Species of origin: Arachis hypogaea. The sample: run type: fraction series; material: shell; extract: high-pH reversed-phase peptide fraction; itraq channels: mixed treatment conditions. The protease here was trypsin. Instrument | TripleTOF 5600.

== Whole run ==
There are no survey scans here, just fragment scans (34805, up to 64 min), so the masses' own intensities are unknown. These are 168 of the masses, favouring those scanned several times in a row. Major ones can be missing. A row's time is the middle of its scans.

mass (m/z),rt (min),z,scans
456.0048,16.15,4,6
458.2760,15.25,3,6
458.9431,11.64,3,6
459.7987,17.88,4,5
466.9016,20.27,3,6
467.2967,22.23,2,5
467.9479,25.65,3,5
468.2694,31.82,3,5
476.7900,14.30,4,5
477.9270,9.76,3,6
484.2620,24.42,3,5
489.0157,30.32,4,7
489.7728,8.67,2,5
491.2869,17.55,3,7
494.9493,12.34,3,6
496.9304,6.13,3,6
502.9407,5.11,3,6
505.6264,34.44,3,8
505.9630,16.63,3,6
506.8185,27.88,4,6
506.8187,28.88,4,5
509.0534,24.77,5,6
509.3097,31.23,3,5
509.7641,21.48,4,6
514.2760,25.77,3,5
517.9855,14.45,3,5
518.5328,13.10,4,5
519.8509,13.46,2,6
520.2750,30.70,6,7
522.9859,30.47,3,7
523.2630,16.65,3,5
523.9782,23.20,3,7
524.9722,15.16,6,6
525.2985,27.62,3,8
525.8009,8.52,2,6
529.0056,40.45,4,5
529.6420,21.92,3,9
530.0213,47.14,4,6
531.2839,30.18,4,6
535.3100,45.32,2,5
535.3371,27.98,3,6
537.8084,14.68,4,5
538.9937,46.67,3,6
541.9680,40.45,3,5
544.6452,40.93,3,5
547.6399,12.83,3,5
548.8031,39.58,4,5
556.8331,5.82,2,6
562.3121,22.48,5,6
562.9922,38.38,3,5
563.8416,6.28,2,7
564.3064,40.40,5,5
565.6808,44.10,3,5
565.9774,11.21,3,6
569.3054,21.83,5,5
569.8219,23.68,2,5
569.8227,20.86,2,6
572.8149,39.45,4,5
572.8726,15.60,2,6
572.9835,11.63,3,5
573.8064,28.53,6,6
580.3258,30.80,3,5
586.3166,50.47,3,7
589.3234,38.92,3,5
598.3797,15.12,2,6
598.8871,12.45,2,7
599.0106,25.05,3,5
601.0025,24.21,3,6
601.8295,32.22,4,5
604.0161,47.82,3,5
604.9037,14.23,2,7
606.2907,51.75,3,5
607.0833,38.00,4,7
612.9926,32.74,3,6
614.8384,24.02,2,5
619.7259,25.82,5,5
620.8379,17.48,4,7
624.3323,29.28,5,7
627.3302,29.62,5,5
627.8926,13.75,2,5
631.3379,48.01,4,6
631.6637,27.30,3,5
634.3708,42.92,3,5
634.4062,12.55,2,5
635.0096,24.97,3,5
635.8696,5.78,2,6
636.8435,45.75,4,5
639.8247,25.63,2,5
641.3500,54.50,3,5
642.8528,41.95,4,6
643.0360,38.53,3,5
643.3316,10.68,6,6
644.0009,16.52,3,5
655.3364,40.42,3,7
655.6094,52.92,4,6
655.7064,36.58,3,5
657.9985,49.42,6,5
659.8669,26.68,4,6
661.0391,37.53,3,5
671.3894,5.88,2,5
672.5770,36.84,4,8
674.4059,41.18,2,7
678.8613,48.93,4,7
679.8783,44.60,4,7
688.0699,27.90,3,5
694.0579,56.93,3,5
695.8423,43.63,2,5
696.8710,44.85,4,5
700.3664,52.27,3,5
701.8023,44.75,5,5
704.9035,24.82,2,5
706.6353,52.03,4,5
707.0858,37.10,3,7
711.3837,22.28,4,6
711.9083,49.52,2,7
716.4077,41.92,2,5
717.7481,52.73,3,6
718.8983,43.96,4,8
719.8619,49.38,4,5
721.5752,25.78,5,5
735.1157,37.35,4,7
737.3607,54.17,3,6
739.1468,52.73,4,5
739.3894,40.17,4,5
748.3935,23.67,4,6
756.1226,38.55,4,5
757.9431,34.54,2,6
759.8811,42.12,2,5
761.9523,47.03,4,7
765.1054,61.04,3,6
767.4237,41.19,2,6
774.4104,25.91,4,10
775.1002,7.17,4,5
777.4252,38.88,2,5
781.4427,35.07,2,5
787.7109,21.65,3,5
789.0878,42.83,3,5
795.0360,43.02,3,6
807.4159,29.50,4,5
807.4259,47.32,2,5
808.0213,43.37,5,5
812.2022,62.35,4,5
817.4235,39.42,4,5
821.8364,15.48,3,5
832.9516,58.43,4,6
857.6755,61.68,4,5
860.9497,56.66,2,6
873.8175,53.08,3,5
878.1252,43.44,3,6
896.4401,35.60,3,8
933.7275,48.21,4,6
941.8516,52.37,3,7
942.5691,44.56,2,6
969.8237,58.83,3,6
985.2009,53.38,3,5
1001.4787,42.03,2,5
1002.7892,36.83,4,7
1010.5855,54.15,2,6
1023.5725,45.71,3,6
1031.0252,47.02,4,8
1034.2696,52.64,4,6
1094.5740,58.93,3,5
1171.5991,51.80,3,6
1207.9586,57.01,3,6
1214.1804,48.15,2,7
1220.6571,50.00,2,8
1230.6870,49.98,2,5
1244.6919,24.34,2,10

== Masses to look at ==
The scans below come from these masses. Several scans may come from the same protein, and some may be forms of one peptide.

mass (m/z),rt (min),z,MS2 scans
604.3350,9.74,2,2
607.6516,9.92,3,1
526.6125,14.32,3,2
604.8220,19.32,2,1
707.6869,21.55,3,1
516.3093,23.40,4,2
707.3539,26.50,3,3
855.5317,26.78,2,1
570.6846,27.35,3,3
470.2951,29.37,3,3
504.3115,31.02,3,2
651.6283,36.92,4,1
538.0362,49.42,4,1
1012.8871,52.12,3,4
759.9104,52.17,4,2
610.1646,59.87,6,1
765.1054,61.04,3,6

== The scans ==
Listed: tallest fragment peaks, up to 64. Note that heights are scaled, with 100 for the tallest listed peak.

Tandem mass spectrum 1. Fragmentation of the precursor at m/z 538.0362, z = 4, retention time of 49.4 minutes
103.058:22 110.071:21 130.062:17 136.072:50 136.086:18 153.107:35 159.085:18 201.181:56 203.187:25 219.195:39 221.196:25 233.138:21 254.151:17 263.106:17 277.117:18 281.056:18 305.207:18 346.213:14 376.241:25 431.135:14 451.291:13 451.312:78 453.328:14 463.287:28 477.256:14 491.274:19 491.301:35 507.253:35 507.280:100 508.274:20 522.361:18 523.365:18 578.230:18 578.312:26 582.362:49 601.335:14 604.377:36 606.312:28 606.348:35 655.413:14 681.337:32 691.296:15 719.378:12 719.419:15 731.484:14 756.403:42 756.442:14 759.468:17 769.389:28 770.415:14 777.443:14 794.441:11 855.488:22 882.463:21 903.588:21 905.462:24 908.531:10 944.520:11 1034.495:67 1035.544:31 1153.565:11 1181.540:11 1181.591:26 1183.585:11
Fragment ions: y(1) (451.312); y(2) (582.362); y(5) (855.488); b(1) (491.301); b(2) (604.377); b(5) (905.462); b(6) (1034.495); b(7) (1181.591)
Best hit: (itraq8)-WLN(deam)GEEFIVSSMK(itraq8) (fairly confident, 95%)

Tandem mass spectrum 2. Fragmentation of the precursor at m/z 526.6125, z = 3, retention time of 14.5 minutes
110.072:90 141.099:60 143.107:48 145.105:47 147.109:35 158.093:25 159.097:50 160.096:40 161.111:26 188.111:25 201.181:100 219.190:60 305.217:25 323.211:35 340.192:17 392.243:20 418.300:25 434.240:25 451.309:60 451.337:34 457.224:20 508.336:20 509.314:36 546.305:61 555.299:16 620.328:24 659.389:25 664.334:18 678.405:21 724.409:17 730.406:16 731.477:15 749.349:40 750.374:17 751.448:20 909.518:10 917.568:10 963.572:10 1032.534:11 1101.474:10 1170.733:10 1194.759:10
Fragment ions: y(5) (546.305); y(6) (659.389); y(7) (730.406); b(3) (620.328); b(4) (749.349); b(7) (1032.534); y(1)-NH3 (158.093)
Best hit: (itraq8)-EGEEVALVQSGR (fairly confident, 90%)

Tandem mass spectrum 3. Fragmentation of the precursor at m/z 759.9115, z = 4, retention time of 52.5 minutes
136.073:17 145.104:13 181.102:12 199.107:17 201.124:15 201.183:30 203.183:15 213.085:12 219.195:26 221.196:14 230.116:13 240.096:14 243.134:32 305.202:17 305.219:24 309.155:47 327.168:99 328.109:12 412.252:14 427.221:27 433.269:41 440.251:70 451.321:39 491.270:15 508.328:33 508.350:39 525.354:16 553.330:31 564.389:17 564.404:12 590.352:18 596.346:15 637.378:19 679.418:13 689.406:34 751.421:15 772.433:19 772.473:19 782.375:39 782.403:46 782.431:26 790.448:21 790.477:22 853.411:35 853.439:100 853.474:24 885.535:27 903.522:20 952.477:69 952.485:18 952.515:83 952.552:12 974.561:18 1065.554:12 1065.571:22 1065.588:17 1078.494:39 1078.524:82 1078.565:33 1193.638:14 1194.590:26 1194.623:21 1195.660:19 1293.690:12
Fragment ions: y(1) (451.321); y(3) (637.378); y(4) (751.421); y(7) (1078.524); b(1) (433.269); b(2) (596.346); b(4) (782.403); b(5) (853.439); b(6) (952.515); b(7) (1065.588); b(8) (1194.623); b(9) (1293.690); internal PTQ-H2O (309.155); internal PTQ (327.168); internal LPTQ (440.251); internal PTQLI (553.330); Y immonium (136.073)
Best hit: (itraq8)-QYADAVIEVLPTQLIPDDNEGK(itraq8) (confident, 99%)

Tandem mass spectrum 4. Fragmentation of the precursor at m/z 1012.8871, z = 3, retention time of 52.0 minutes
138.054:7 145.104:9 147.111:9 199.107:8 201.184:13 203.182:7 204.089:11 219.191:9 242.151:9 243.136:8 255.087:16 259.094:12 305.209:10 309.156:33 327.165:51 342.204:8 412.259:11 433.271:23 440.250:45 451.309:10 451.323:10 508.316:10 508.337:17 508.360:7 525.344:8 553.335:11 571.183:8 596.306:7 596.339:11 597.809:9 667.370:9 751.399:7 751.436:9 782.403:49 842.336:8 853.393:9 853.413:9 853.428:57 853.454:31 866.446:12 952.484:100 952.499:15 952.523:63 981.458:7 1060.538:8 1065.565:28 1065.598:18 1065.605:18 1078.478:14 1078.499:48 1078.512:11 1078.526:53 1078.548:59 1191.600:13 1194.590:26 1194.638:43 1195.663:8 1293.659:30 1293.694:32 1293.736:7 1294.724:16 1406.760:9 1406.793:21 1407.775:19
The same neutral mass as scan 3, at another charge and at about the same time. Shared peaks include that scan's b(5), b(6), b(7), b(8), b(9), y(1), y(4) and y(7).
Fragment ions: y(1) (451.323); y(2) (508.337); y(4) (751.436); y(5) (866.446); y(7) (1078.526); y(8) (1191.600); y(8)^2+ (596.306); b(1) (433.271); b(2) (596.339); b(3) (667.370); b(4) (782.403); b(5) (853.428); b(6) (952.499); b(7) (1065.598); b(8) (1194.638); b(9) (1293.694); b(10) (1406.793); y(7)-H2O (1060.538); internal PTQ-H2O (309.156); internal PTQ (327.165); internal VIE (342.204); internal LPTQ (440.250); internal PTQLI (553.335)
Best hit: (itraq8)-QYADAVIEVLPTQLIPDDNEGK(itraq8) (confident, 99%)

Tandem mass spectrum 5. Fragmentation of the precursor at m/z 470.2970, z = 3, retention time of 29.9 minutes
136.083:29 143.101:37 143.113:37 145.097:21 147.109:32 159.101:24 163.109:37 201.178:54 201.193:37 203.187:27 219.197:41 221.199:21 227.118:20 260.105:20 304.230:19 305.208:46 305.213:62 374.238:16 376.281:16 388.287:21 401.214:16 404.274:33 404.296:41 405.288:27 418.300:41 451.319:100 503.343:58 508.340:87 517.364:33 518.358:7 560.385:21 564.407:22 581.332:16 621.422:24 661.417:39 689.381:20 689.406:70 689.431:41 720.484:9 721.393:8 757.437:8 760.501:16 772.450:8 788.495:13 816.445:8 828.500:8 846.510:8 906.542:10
Fragment ions: y(1) (451.319); y(2) (508.340); y(3) (621.422); y(4) (720.484); y(6) (906.542); b(1) (404.274); b(2) (503.343); b(4) (689.406); b(5) (788.495); a(1) (376.281); whole tag (305.208)
Best hit: (itraq8)-VVGEVLGK(itraq8) (leaning, 80%)

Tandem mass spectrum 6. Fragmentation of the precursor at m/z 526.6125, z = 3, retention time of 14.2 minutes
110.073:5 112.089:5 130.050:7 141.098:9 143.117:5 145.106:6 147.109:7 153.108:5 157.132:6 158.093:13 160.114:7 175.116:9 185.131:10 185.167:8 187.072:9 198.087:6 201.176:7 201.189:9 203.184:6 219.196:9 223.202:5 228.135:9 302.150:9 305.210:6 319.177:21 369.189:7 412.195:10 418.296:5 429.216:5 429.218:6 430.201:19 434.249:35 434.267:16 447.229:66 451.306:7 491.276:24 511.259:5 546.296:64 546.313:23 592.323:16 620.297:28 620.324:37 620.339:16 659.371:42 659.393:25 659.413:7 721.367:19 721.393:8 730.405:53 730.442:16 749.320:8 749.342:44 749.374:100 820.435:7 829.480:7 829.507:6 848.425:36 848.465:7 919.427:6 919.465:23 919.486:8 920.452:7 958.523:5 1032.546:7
The same precursor as scan 2 and at about the same time. The peaks in common include that scan's b(3), b(7), y(5), y(6) and y(7).
Fragment ions: y(1) (175.116); y(3) (319.177); y(4) (447.229); y(5) (546.296); y(6) (659.393); y(7) (730.405); y(8) (829.480); y(9) (958.523); b(1) (434.249); b(2) (491.276); b(3) (620.324); b(4) (749.374); b(5) (848.425); b(6) (919.465); b(7) (1032.546); y(1)-NH3 (158.093); y(3)-NH3 (302.150); y(4)-H2O (429.218); y(4)-NH3 (430.201); a(3) (592.323); a(4) (721.367); a(5) (820.435); internal GE (187.072); whole tag (305.210)
Best hit: (itraq8)-EGEEVALVQSGR (confident, 99%)

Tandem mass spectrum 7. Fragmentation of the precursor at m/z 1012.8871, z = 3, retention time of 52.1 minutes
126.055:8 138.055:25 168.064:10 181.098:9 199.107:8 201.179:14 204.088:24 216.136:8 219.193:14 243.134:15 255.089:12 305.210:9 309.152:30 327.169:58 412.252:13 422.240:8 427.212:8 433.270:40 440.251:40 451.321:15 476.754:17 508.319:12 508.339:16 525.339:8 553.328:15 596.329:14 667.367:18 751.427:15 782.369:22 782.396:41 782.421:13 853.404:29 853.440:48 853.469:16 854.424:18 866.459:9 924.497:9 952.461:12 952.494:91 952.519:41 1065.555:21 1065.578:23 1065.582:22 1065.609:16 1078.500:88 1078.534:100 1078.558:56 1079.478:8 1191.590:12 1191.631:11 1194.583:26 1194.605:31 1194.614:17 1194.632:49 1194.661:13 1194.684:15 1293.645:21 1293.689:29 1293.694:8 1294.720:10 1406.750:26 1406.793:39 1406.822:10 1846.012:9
The same precursor as scan 4 and at about the same time. Shared peaks include that scan's b(8), b(9), b(10), y(1), y(2), y(4), y(5) and y(7).
Fragment ions: y(1) (451.321); y(2) (508.339); y(4) (751.427); y(5) (866.459); y(7) (1078.534); y(8) (1191.631); b(1) (433.270); b(2) (596.329); b(3) (667.367); b(4) (782.396); b(5) (853.440); b(6) (952.494); b(7) (1065.582); b(8) (1194.632); b(9) (1293.694); b(10) (1406.793); b(14) (1846.012); y(21)-H2O^2+ (1293.689); internal PTQ-H2O (309.152); internal PTQ (327.169); internal LPTQ (440.251); whole tag (305.210)
Best hit: (itraq8)-QYADAVIEVLPTQLIPDDNEGK(itraq8) (confident, 99%)

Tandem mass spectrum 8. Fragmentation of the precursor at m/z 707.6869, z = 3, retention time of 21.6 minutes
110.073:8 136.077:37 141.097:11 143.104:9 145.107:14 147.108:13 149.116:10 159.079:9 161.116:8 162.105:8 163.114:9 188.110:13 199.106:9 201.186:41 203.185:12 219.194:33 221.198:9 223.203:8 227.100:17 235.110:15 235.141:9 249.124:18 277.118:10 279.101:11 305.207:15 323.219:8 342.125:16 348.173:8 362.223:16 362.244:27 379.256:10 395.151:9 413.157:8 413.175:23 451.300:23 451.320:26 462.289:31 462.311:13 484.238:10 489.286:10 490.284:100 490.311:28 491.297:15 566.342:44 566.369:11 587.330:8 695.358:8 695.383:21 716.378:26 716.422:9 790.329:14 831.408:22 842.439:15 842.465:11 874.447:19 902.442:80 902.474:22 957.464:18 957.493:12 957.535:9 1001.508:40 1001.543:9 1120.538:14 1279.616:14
Fragment ions: y(1) (451.320); y(2) (566.342); y(3) (695.383); y(4) (842.465); y(5) (957.493); y(6) (1120.538); b(2) (490.284); b(3) (587.330); b(4) (716.378); b(5) (831.408); b(6) (902.442); b(7) (1001.508); b(9) (1279.616); a(2) (462.289); a(6) (874.447); internal PE-CO (199.106); internal PE (227.100); internal FE (277.118); internal PEN(deam) (342.125); Y immonium (136.077)
Best hit: (itraq8)-GQPEN(deam)AVYDFEDK(itraq8) (confident, 99%)

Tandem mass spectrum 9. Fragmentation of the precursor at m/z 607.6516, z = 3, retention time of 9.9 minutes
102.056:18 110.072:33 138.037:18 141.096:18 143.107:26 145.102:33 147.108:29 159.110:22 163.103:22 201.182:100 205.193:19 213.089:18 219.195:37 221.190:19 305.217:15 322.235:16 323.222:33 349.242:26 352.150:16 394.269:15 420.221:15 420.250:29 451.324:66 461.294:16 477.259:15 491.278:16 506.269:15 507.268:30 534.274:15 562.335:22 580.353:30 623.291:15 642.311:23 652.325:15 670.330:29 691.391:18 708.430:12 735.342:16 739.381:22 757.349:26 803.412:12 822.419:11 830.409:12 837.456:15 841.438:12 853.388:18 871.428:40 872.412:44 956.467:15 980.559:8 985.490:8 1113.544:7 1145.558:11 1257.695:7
Fragment ions: y(1) (451.324); y(2) (580.353); y(3) (708.430); y(4) (837.456); b(2) (507.268); b(3) (670.330); b(4) (757.349); b(7) (1113.544); y(3)-NH3 (691.391); b(3)-H2O (652.325); b(5)-H2O (853.388)
Best hit: (itraq8)-DSYSNIEQEK(itraq8) (fairly confident, 90%)

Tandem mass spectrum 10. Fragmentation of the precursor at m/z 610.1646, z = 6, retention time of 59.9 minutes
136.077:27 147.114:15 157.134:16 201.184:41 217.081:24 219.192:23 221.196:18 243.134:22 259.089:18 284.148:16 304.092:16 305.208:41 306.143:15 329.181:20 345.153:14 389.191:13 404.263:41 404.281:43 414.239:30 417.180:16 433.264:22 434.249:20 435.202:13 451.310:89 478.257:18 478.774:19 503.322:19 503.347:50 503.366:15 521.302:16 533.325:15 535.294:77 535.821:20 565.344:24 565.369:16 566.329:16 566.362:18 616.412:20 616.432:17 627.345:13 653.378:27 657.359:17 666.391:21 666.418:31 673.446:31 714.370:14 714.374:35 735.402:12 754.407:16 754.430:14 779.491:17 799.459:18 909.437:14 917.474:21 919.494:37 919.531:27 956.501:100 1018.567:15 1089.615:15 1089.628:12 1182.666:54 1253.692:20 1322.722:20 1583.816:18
Fragment ions: y(1) (451.310); y(2) (565.369); y(3) (666.418); y(4) (779.491); b(1) (433.264); b(3) (657.359); b(3)^2+ (329.181); b(4) (714.374); b(5)^2+ (414.239); b(6) (956.501); b(7)^2+ (535.294); b(8) (1182.666); b(9) (1253.692); b(9)^2+ (627.345); b(11)^2+ (735.402); b(12) (1583.816); y(6)-H2O (919.531); y(8)-H2O (1089.628); b(10)-H2O (1322.722); internal SFA (306.143); whole tag (305.208)
Best hit: (itraq8)-QSHGIELIASENFTSFAVIEALGSALTNK(itraq8) (confident, 99%)
Likely interfering peptide: (itraq8)-VVIGMDVAASEFYTSDK(itraq8), 4+, precursor 610.82. Ions: b(2) (503.347); b(3) (616.432); b(4) (673.446); y(5) (917.474); b(8) (1089.615)

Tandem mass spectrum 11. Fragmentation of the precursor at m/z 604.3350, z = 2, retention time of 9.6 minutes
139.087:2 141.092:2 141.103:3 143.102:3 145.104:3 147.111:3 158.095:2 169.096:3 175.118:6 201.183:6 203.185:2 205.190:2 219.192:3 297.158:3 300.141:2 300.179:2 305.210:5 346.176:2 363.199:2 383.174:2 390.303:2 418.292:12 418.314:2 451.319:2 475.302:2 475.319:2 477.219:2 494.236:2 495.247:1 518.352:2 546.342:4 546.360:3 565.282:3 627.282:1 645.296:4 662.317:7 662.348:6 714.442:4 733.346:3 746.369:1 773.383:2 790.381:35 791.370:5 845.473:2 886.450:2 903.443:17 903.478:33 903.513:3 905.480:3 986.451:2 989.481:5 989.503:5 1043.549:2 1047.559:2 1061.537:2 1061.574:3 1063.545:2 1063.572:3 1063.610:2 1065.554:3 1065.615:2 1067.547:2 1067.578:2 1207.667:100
Fragment ions: y(1) (175.118); y(3) (363.199); y(4) (494.236); y(5) (565.282); y(6) (662.317); y(8) (790.381); b(1) (418.292); b(2) (475.319); b(3) (546.360); b(5) (714.442); b(6) (845.473); y(1)-NH3 (158.095); y(3)-NH3 (346.176); y(4)-NH3 (477.219); y(6)-NH3 (645.296); a(1) (390.303); a(3) (518.352); parent (1207.667); whole tag (305.210)
Best hit: (itraq8)-IGAPAMTSR (confident, 99%)

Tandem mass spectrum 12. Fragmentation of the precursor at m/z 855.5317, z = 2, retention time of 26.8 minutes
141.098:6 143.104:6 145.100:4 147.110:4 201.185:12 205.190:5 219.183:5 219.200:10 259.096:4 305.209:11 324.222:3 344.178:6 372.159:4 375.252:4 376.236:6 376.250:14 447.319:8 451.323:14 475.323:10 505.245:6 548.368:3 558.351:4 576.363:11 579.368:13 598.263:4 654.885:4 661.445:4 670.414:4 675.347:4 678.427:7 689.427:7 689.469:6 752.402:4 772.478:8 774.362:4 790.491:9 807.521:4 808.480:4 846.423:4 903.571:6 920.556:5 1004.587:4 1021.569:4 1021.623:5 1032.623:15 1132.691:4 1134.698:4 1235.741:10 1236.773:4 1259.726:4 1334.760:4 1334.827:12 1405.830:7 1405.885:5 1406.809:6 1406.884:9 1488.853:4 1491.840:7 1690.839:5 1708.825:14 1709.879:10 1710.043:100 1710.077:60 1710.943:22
Fragment ions: y(1) (451.323); y(2) (579.368); y(5) (920.556); y(6) (1021.623); y(7) (1134.698); y(8) (1235.741); y(9) (1334.827); b(1) (376.250); b(2) (475.323); b(3) (576.363); b(5) (790.491); b(6) (903.571); b(7) (1032.623); b(9) (1259.726); y(6)-NH3 (1004.587); b(3)-H2O (558.351); b(5)-H2O (772.478); a(2) (447.319); a(3) (548.368); parent (1710.043); internal TLE (344.178); whole tag (305.209)
Best hit: (itraq8)-AVTITLEVQK(itraq8) (confident, 99%)

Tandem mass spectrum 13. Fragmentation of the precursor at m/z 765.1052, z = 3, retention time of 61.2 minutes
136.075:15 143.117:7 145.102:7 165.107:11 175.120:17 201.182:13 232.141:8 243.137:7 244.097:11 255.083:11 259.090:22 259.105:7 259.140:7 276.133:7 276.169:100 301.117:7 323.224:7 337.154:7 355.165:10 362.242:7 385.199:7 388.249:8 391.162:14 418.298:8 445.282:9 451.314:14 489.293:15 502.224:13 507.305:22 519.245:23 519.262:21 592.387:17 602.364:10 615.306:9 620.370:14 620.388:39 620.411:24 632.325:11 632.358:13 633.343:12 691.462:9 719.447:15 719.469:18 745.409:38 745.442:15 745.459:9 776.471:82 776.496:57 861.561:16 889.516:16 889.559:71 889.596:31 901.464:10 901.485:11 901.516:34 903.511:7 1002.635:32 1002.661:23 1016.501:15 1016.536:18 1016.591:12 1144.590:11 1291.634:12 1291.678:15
Fragment ions: y(1) (175.120); y(4) (519.262); b(5) (776.471); b(6) (889.559)
Best hit: (itraq8)-ALSLSLTLSVSELRALC(cam)R (tentative, 40%)

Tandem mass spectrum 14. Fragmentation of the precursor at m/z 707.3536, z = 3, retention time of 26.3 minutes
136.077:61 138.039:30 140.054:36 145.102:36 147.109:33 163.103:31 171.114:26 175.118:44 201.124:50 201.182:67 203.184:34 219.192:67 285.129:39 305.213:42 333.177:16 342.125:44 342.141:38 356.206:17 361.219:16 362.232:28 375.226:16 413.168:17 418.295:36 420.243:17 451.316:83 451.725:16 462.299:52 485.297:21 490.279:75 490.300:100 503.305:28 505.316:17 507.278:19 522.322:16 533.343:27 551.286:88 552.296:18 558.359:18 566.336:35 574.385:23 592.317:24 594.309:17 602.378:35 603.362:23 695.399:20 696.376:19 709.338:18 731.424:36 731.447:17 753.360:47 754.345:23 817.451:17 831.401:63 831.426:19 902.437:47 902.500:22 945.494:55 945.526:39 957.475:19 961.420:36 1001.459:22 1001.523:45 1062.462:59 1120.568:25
Relative to scan 8, this peptide measures about 1.00 Da lighter. Shared peaks include scan 8's y(1), y(2), y(3) and y(5).
Fragment ions: y(1) (451.316); y(2) (566.336); y(3) (695.399); y(5) (957.475); y(6) (1120.568); b(1) (362.232); b(2) (490.300); a(2) (462.299); Y immonium (136.077); whole tag (305.213)
Best hit: (itraq8)-GQPENAVYDFEDK(itraq8) (confident, 98%)

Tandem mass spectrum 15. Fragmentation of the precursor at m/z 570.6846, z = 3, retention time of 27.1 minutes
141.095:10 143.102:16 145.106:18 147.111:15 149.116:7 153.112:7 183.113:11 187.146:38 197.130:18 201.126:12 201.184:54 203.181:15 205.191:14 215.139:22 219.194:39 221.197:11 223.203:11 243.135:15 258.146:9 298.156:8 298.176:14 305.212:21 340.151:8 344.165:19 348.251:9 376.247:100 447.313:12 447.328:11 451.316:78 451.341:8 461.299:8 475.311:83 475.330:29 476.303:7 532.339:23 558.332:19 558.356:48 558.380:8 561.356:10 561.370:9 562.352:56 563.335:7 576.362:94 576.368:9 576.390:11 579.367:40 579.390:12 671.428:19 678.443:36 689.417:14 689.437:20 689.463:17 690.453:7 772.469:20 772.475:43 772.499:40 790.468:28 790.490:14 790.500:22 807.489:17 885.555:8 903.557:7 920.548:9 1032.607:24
Same neutral mass as scan 12, in a different charge state and at about the same time. Recurring here: scan 12's b(1), b(2), b(3), b(5), b(7), y(1) and y(2).
Fragment ions: y(1) (451.316); y(2) (579.367); y(3) (678.443); y(4) (807.489); b(1) (376.247); b(2) (475.311); b(3) (576.368); b(4) (689.463); b(5) (790.500); b(7) (1032.607); y(2)-NH3 (562.352); y(4)-NH3 (790.468); y(5)-NH3 (903.557); b(3)-H2O (558.356); b(4)-H2O (671.428); b(5)-H2O (772.499); b(6)-H2O (885.555); a(1) (348.251); a(2) (447.328); internal TI (215.139); whole tag (305.212)
Best hit: (itraq8)-AVTITLEVQK(itraq8) (confident, 99%)

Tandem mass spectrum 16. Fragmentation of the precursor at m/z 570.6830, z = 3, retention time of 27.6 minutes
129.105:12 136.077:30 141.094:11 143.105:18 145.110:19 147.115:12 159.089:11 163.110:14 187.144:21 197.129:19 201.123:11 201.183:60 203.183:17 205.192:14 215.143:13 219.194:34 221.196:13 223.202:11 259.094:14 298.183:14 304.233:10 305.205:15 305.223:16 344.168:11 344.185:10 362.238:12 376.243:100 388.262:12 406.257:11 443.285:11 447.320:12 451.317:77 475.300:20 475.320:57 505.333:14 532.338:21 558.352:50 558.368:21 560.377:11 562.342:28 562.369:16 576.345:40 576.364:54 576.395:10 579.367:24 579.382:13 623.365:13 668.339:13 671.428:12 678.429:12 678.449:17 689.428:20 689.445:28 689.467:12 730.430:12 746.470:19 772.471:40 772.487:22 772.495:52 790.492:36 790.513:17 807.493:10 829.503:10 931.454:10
The same precursor as scan 15. Shared peaks include scan 15's b(1), b(2), b(3), b(5), y(1), y(2), y(3) and y(4).
Fragment ions: y(1) (451.317); y(2) (579.382); y(3) (678.449); y(4) (807.493); b(1) (376.243); b(2) (475.320); b(3) (576.364); b(4) (689.445); b(5) (790.492); y(2)-NH3 (562.342); b(3)-H2O (558.352); b(4)-H2O (671.428); b(5)-H2O (772.487); a(2) (447.320)
Best hit: (itraq8)-AVTITLEVQK(itraq8) (confident, 99%)

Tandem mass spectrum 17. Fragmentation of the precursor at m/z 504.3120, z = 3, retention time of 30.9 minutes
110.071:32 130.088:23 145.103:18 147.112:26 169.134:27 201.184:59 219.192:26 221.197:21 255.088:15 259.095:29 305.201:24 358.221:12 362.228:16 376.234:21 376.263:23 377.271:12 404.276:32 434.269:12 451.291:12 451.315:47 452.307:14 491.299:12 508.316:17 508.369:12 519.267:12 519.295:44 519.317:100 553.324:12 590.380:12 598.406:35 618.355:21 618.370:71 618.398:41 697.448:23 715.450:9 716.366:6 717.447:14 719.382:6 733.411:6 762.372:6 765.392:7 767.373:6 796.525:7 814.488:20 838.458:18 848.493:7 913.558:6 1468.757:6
Fragment ions: y(1) (451.315); y(3) (697.448); y(4) (796.525); b(1) (404.276); b(2) (519.295); b(3) (618.370); b(5) (814.488); b(6) (913.558); a(3) (590.380)
Best hit: (itraq8)-VDVPVVFK(itraq8) (confident, 99%)

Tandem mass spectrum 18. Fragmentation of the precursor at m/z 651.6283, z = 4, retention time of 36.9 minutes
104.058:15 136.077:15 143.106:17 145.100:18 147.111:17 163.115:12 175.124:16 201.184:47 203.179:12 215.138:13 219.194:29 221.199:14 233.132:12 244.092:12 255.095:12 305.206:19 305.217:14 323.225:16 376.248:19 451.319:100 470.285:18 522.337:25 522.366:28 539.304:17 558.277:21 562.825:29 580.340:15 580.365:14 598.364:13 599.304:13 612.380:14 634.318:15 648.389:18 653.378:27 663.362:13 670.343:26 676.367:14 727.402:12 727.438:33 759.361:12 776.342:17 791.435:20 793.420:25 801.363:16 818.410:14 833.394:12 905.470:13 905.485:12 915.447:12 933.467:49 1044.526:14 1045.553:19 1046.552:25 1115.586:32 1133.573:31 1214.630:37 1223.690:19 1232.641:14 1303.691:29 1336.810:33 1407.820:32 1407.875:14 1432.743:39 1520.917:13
Fragment ions: y(1) (451.319); y(2) (580.365); y(3) (727.438); b(3)^2+ (470.285); b(5)^2+ (562.825); b(7) (1336.810); b(8) (1407.820); b(9) (1520.917)
Best hit: (itraq8)-K(itraq8)SN(deam)GQVLAINEIFEK(itraq8) (fairly confident, 95%)

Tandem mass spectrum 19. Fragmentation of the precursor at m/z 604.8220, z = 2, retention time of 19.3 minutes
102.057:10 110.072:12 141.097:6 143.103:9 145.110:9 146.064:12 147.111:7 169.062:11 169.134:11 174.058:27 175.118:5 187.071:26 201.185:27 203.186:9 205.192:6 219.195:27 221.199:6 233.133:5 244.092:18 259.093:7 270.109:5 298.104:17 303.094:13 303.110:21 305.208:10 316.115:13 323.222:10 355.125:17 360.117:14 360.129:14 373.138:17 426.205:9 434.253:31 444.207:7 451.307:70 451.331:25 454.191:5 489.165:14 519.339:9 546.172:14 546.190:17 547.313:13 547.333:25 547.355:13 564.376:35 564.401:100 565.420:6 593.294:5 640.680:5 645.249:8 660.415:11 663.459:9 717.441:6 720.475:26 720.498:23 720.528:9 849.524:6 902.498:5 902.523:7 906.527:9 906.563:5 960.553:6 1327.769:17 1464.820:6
Fragment ions: y(2) (564.401); y(3) (663.459); y(4) (720.498); y(5) (849.524); y(6) (906.563); b(1) (174.058); b(3) (360.117); b(4) (489.165); b(5) (546.190); b(6) (645.249); a(1) (146.064); internal GEG (244.092); internal EGE-H2O (298.104); internal EGE (316.115); internal EGEG (373.138)
Best hit: (ac)-MEGEGVIK(itraq8) (confident, 99%)

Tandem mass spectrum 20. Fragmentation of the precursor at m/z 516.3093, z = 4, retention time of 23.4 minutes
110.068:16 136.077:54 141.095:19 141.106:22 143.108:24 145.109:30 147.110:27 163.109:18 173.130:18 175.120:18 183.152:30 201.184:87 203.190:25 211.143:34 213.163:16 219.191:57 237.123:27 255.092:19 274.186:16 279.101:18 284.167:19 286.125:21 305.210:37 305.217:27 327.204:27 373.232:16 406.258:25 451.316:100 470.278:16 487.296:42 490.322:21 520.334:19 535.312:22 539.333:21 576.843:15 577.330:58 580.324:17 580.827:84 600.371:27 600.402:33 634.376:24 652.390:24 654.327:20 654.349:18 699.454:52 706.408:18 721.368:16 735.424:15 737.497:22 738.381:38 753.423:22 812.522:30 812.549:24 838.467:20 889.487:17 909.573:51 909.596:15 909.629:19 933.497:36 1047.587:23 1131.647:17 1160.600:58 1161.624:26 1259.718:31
Fragment ions: y(1) (175.120); y(2) (274.186); y(4) (487.296); y(6) (699.454); y(7) (812.522); y(8) (909.596); b(1) (406.258); b(2) (535.312); b(4) (721.368); b(5)^2+ (577.330); y(4)-NH3 (470.278); whole tag (305.210)
Best hit: (itraq8)-TEEGK(itraq8)PLVLNVVR (confident, 99%)

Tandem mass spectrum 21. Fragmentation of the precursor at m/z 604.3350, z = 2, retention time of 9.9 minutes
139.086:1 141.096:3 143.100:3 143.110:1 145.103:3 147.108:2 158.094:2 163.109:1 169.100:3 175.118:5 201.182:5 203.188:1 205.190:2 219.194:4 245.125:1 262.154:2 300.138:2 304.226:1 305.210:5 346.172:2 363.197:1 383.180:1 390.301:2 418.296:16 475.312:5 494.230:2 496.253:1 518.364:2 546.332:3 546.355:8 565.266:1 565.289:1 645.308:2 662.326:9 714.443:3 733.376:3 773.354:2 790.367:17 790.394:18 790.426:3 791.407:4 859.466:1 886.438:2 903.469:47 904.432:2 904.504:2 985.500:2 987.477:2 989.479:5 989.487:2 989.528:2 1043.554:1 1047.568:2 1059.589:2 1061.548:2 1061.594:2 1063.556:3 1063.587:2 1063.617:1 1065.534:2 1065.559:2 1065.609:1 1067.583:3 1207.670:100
The same precursor as scan 11 and at about the same time. The peaks in common include that scan's b(2), b(3), b(5), y(1), y(3), y(4), y(6) and y(8).
Fragment ions: y(1) (175.118); y(2) (262.154); y(3) (363.197); y(4) (494.230); y(5) (565.266); y(6) (662.326); y(7) (733.376); y(8) (790.394); b(1) (418.296); b(2) (475.312); b(3) (546.355); b(5) (714.443); y(1)-NH3 (158.094); y(2)-NH3 (245.125); y(3)-NH3 (346.172); y(6)-NH3 (645.308); y(8)-NH3 (773.354); a(1) (390.301); a(3) (518.364); parent (1207.670); internal PAM (300.138); whole tag (305.210)
Best hit: (itraq8)-IGAPAMTSR (confident, 99%)

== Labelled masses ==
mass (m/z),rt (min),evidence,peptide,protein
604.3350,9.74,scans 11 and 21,(itraq8)-IGAPAMTSR,Serine hydroxymethyltransferase (A0A0A6ZDR9)
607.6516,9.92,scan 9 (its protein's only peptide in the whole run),(itraq8)-DSYSNIEQEK(itraq8),Uncharacterized protein (A0A445CRR2) (rests on one peptide)
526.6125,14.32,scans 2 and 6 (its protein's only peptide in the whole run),(itraq8)-EGEEVALVQSGR,Pyruvate kinase (A0A6B9VHT6) (rests on one peptide)
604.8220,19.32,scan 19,(ac)-MEGEGVIK(itraq8),glucuronokinase (A0A445ALJ5)
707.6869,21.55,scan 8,(itraq8)-GQPEN(deam)AVYDFEDK(itraq8),Serine hydroxymethyltransferase (A0A0A6ZDR9)
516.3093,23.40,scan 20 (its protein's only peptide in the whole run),(itraq8)-TEEGK(itraq8)PLVLNVVR,a variant or close relative of Aspartate aminotransferase (A0A445B4C1) (rests on one peptide)
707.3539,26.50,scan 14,(itraq8)-GQPENAVYDFEDK(itraq8),Serine hydroxymethyltransferase (A0A0A6ZDR9)
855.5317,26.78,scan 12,(itraq8)-AVTITLEVQK(itraq8),Serine hydroxymethyltransferase (A0A0A6ZDR9)
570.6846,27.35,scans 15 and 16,(itraq8)-AVTITLEVQK(itraq8),Serine hydroxymethyltransferase (A0A0A6ZDR9)
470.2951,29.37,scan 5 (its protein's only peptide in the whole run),(itraq8)-VVGEVLGK(itraq8) (uncertain),"DNA gyrase subunit A, chloroplastic/mitochondrial (A0A445B1K5), if the peptide is right (rests on one peptide)"
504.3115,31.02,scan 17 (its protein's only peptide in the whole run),(itraq8)-VDVPVVFK(itraq8),Large ribosomal subunit protein bL25 beta domain-containing protein (A0A445EXI7) (rests on one peptide)
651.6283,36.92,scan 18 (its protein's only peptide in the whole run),(itraq8)-K(itraq8)SN(deam)GQVLAINEIFEK(itraq8),Peptidase A1 domain-containing protein (A0A445C3U8) (rests on one peptide)
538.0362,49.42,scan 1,(itraq8)-WLN(deam)GEEFIVSSMK(itraq8),glucuronokinase (A0A445ALJ5)
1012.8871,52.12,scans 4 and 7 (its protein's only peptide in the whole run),(itraq8)-QYADAVIEVLPTQLIPDDNEGK(itraq8),Phosphoribulokinase (A0A444WVJ5) (rests on one peptide)
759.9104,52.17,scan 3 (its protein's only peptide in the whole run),(itraq8)-QYADAVIEVLPTQLIPDDNEGK(itraq8),Phosphoribulokinase (A0A444WVJ5) (rests on one peptide)
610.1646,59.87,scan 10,(itraq8)-QSHGIELIASENFTSFAVIEALGSALTNK(itraq8),Serine hydroxymethyltransferase (A0A0A6ZDR9)
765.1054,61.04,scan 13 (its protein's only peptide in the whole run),(itraq8)-ALSLSLTLSVSELRALC(cam)R (only a guess),"Prohibitin (A0A445DG57), if the peptide is right (rests on one peptide)"

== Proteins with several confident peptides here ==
- Scans 1 and 19: 2 peptides of glucuronokinase (Ahy_B01g051371, A0A445ALJ5). These scans cover residues 1-8 and 229-241 of its 364 residues.
- Scans 8, 10, 11, 12, 14, 15, 16 and 21: 4 peptides of Serine hydroxymethyltransferase (A0A0A6ZDR9). These scans cover residues 30-58, 266-278, 390-398 and 415-424 of its 471 residues.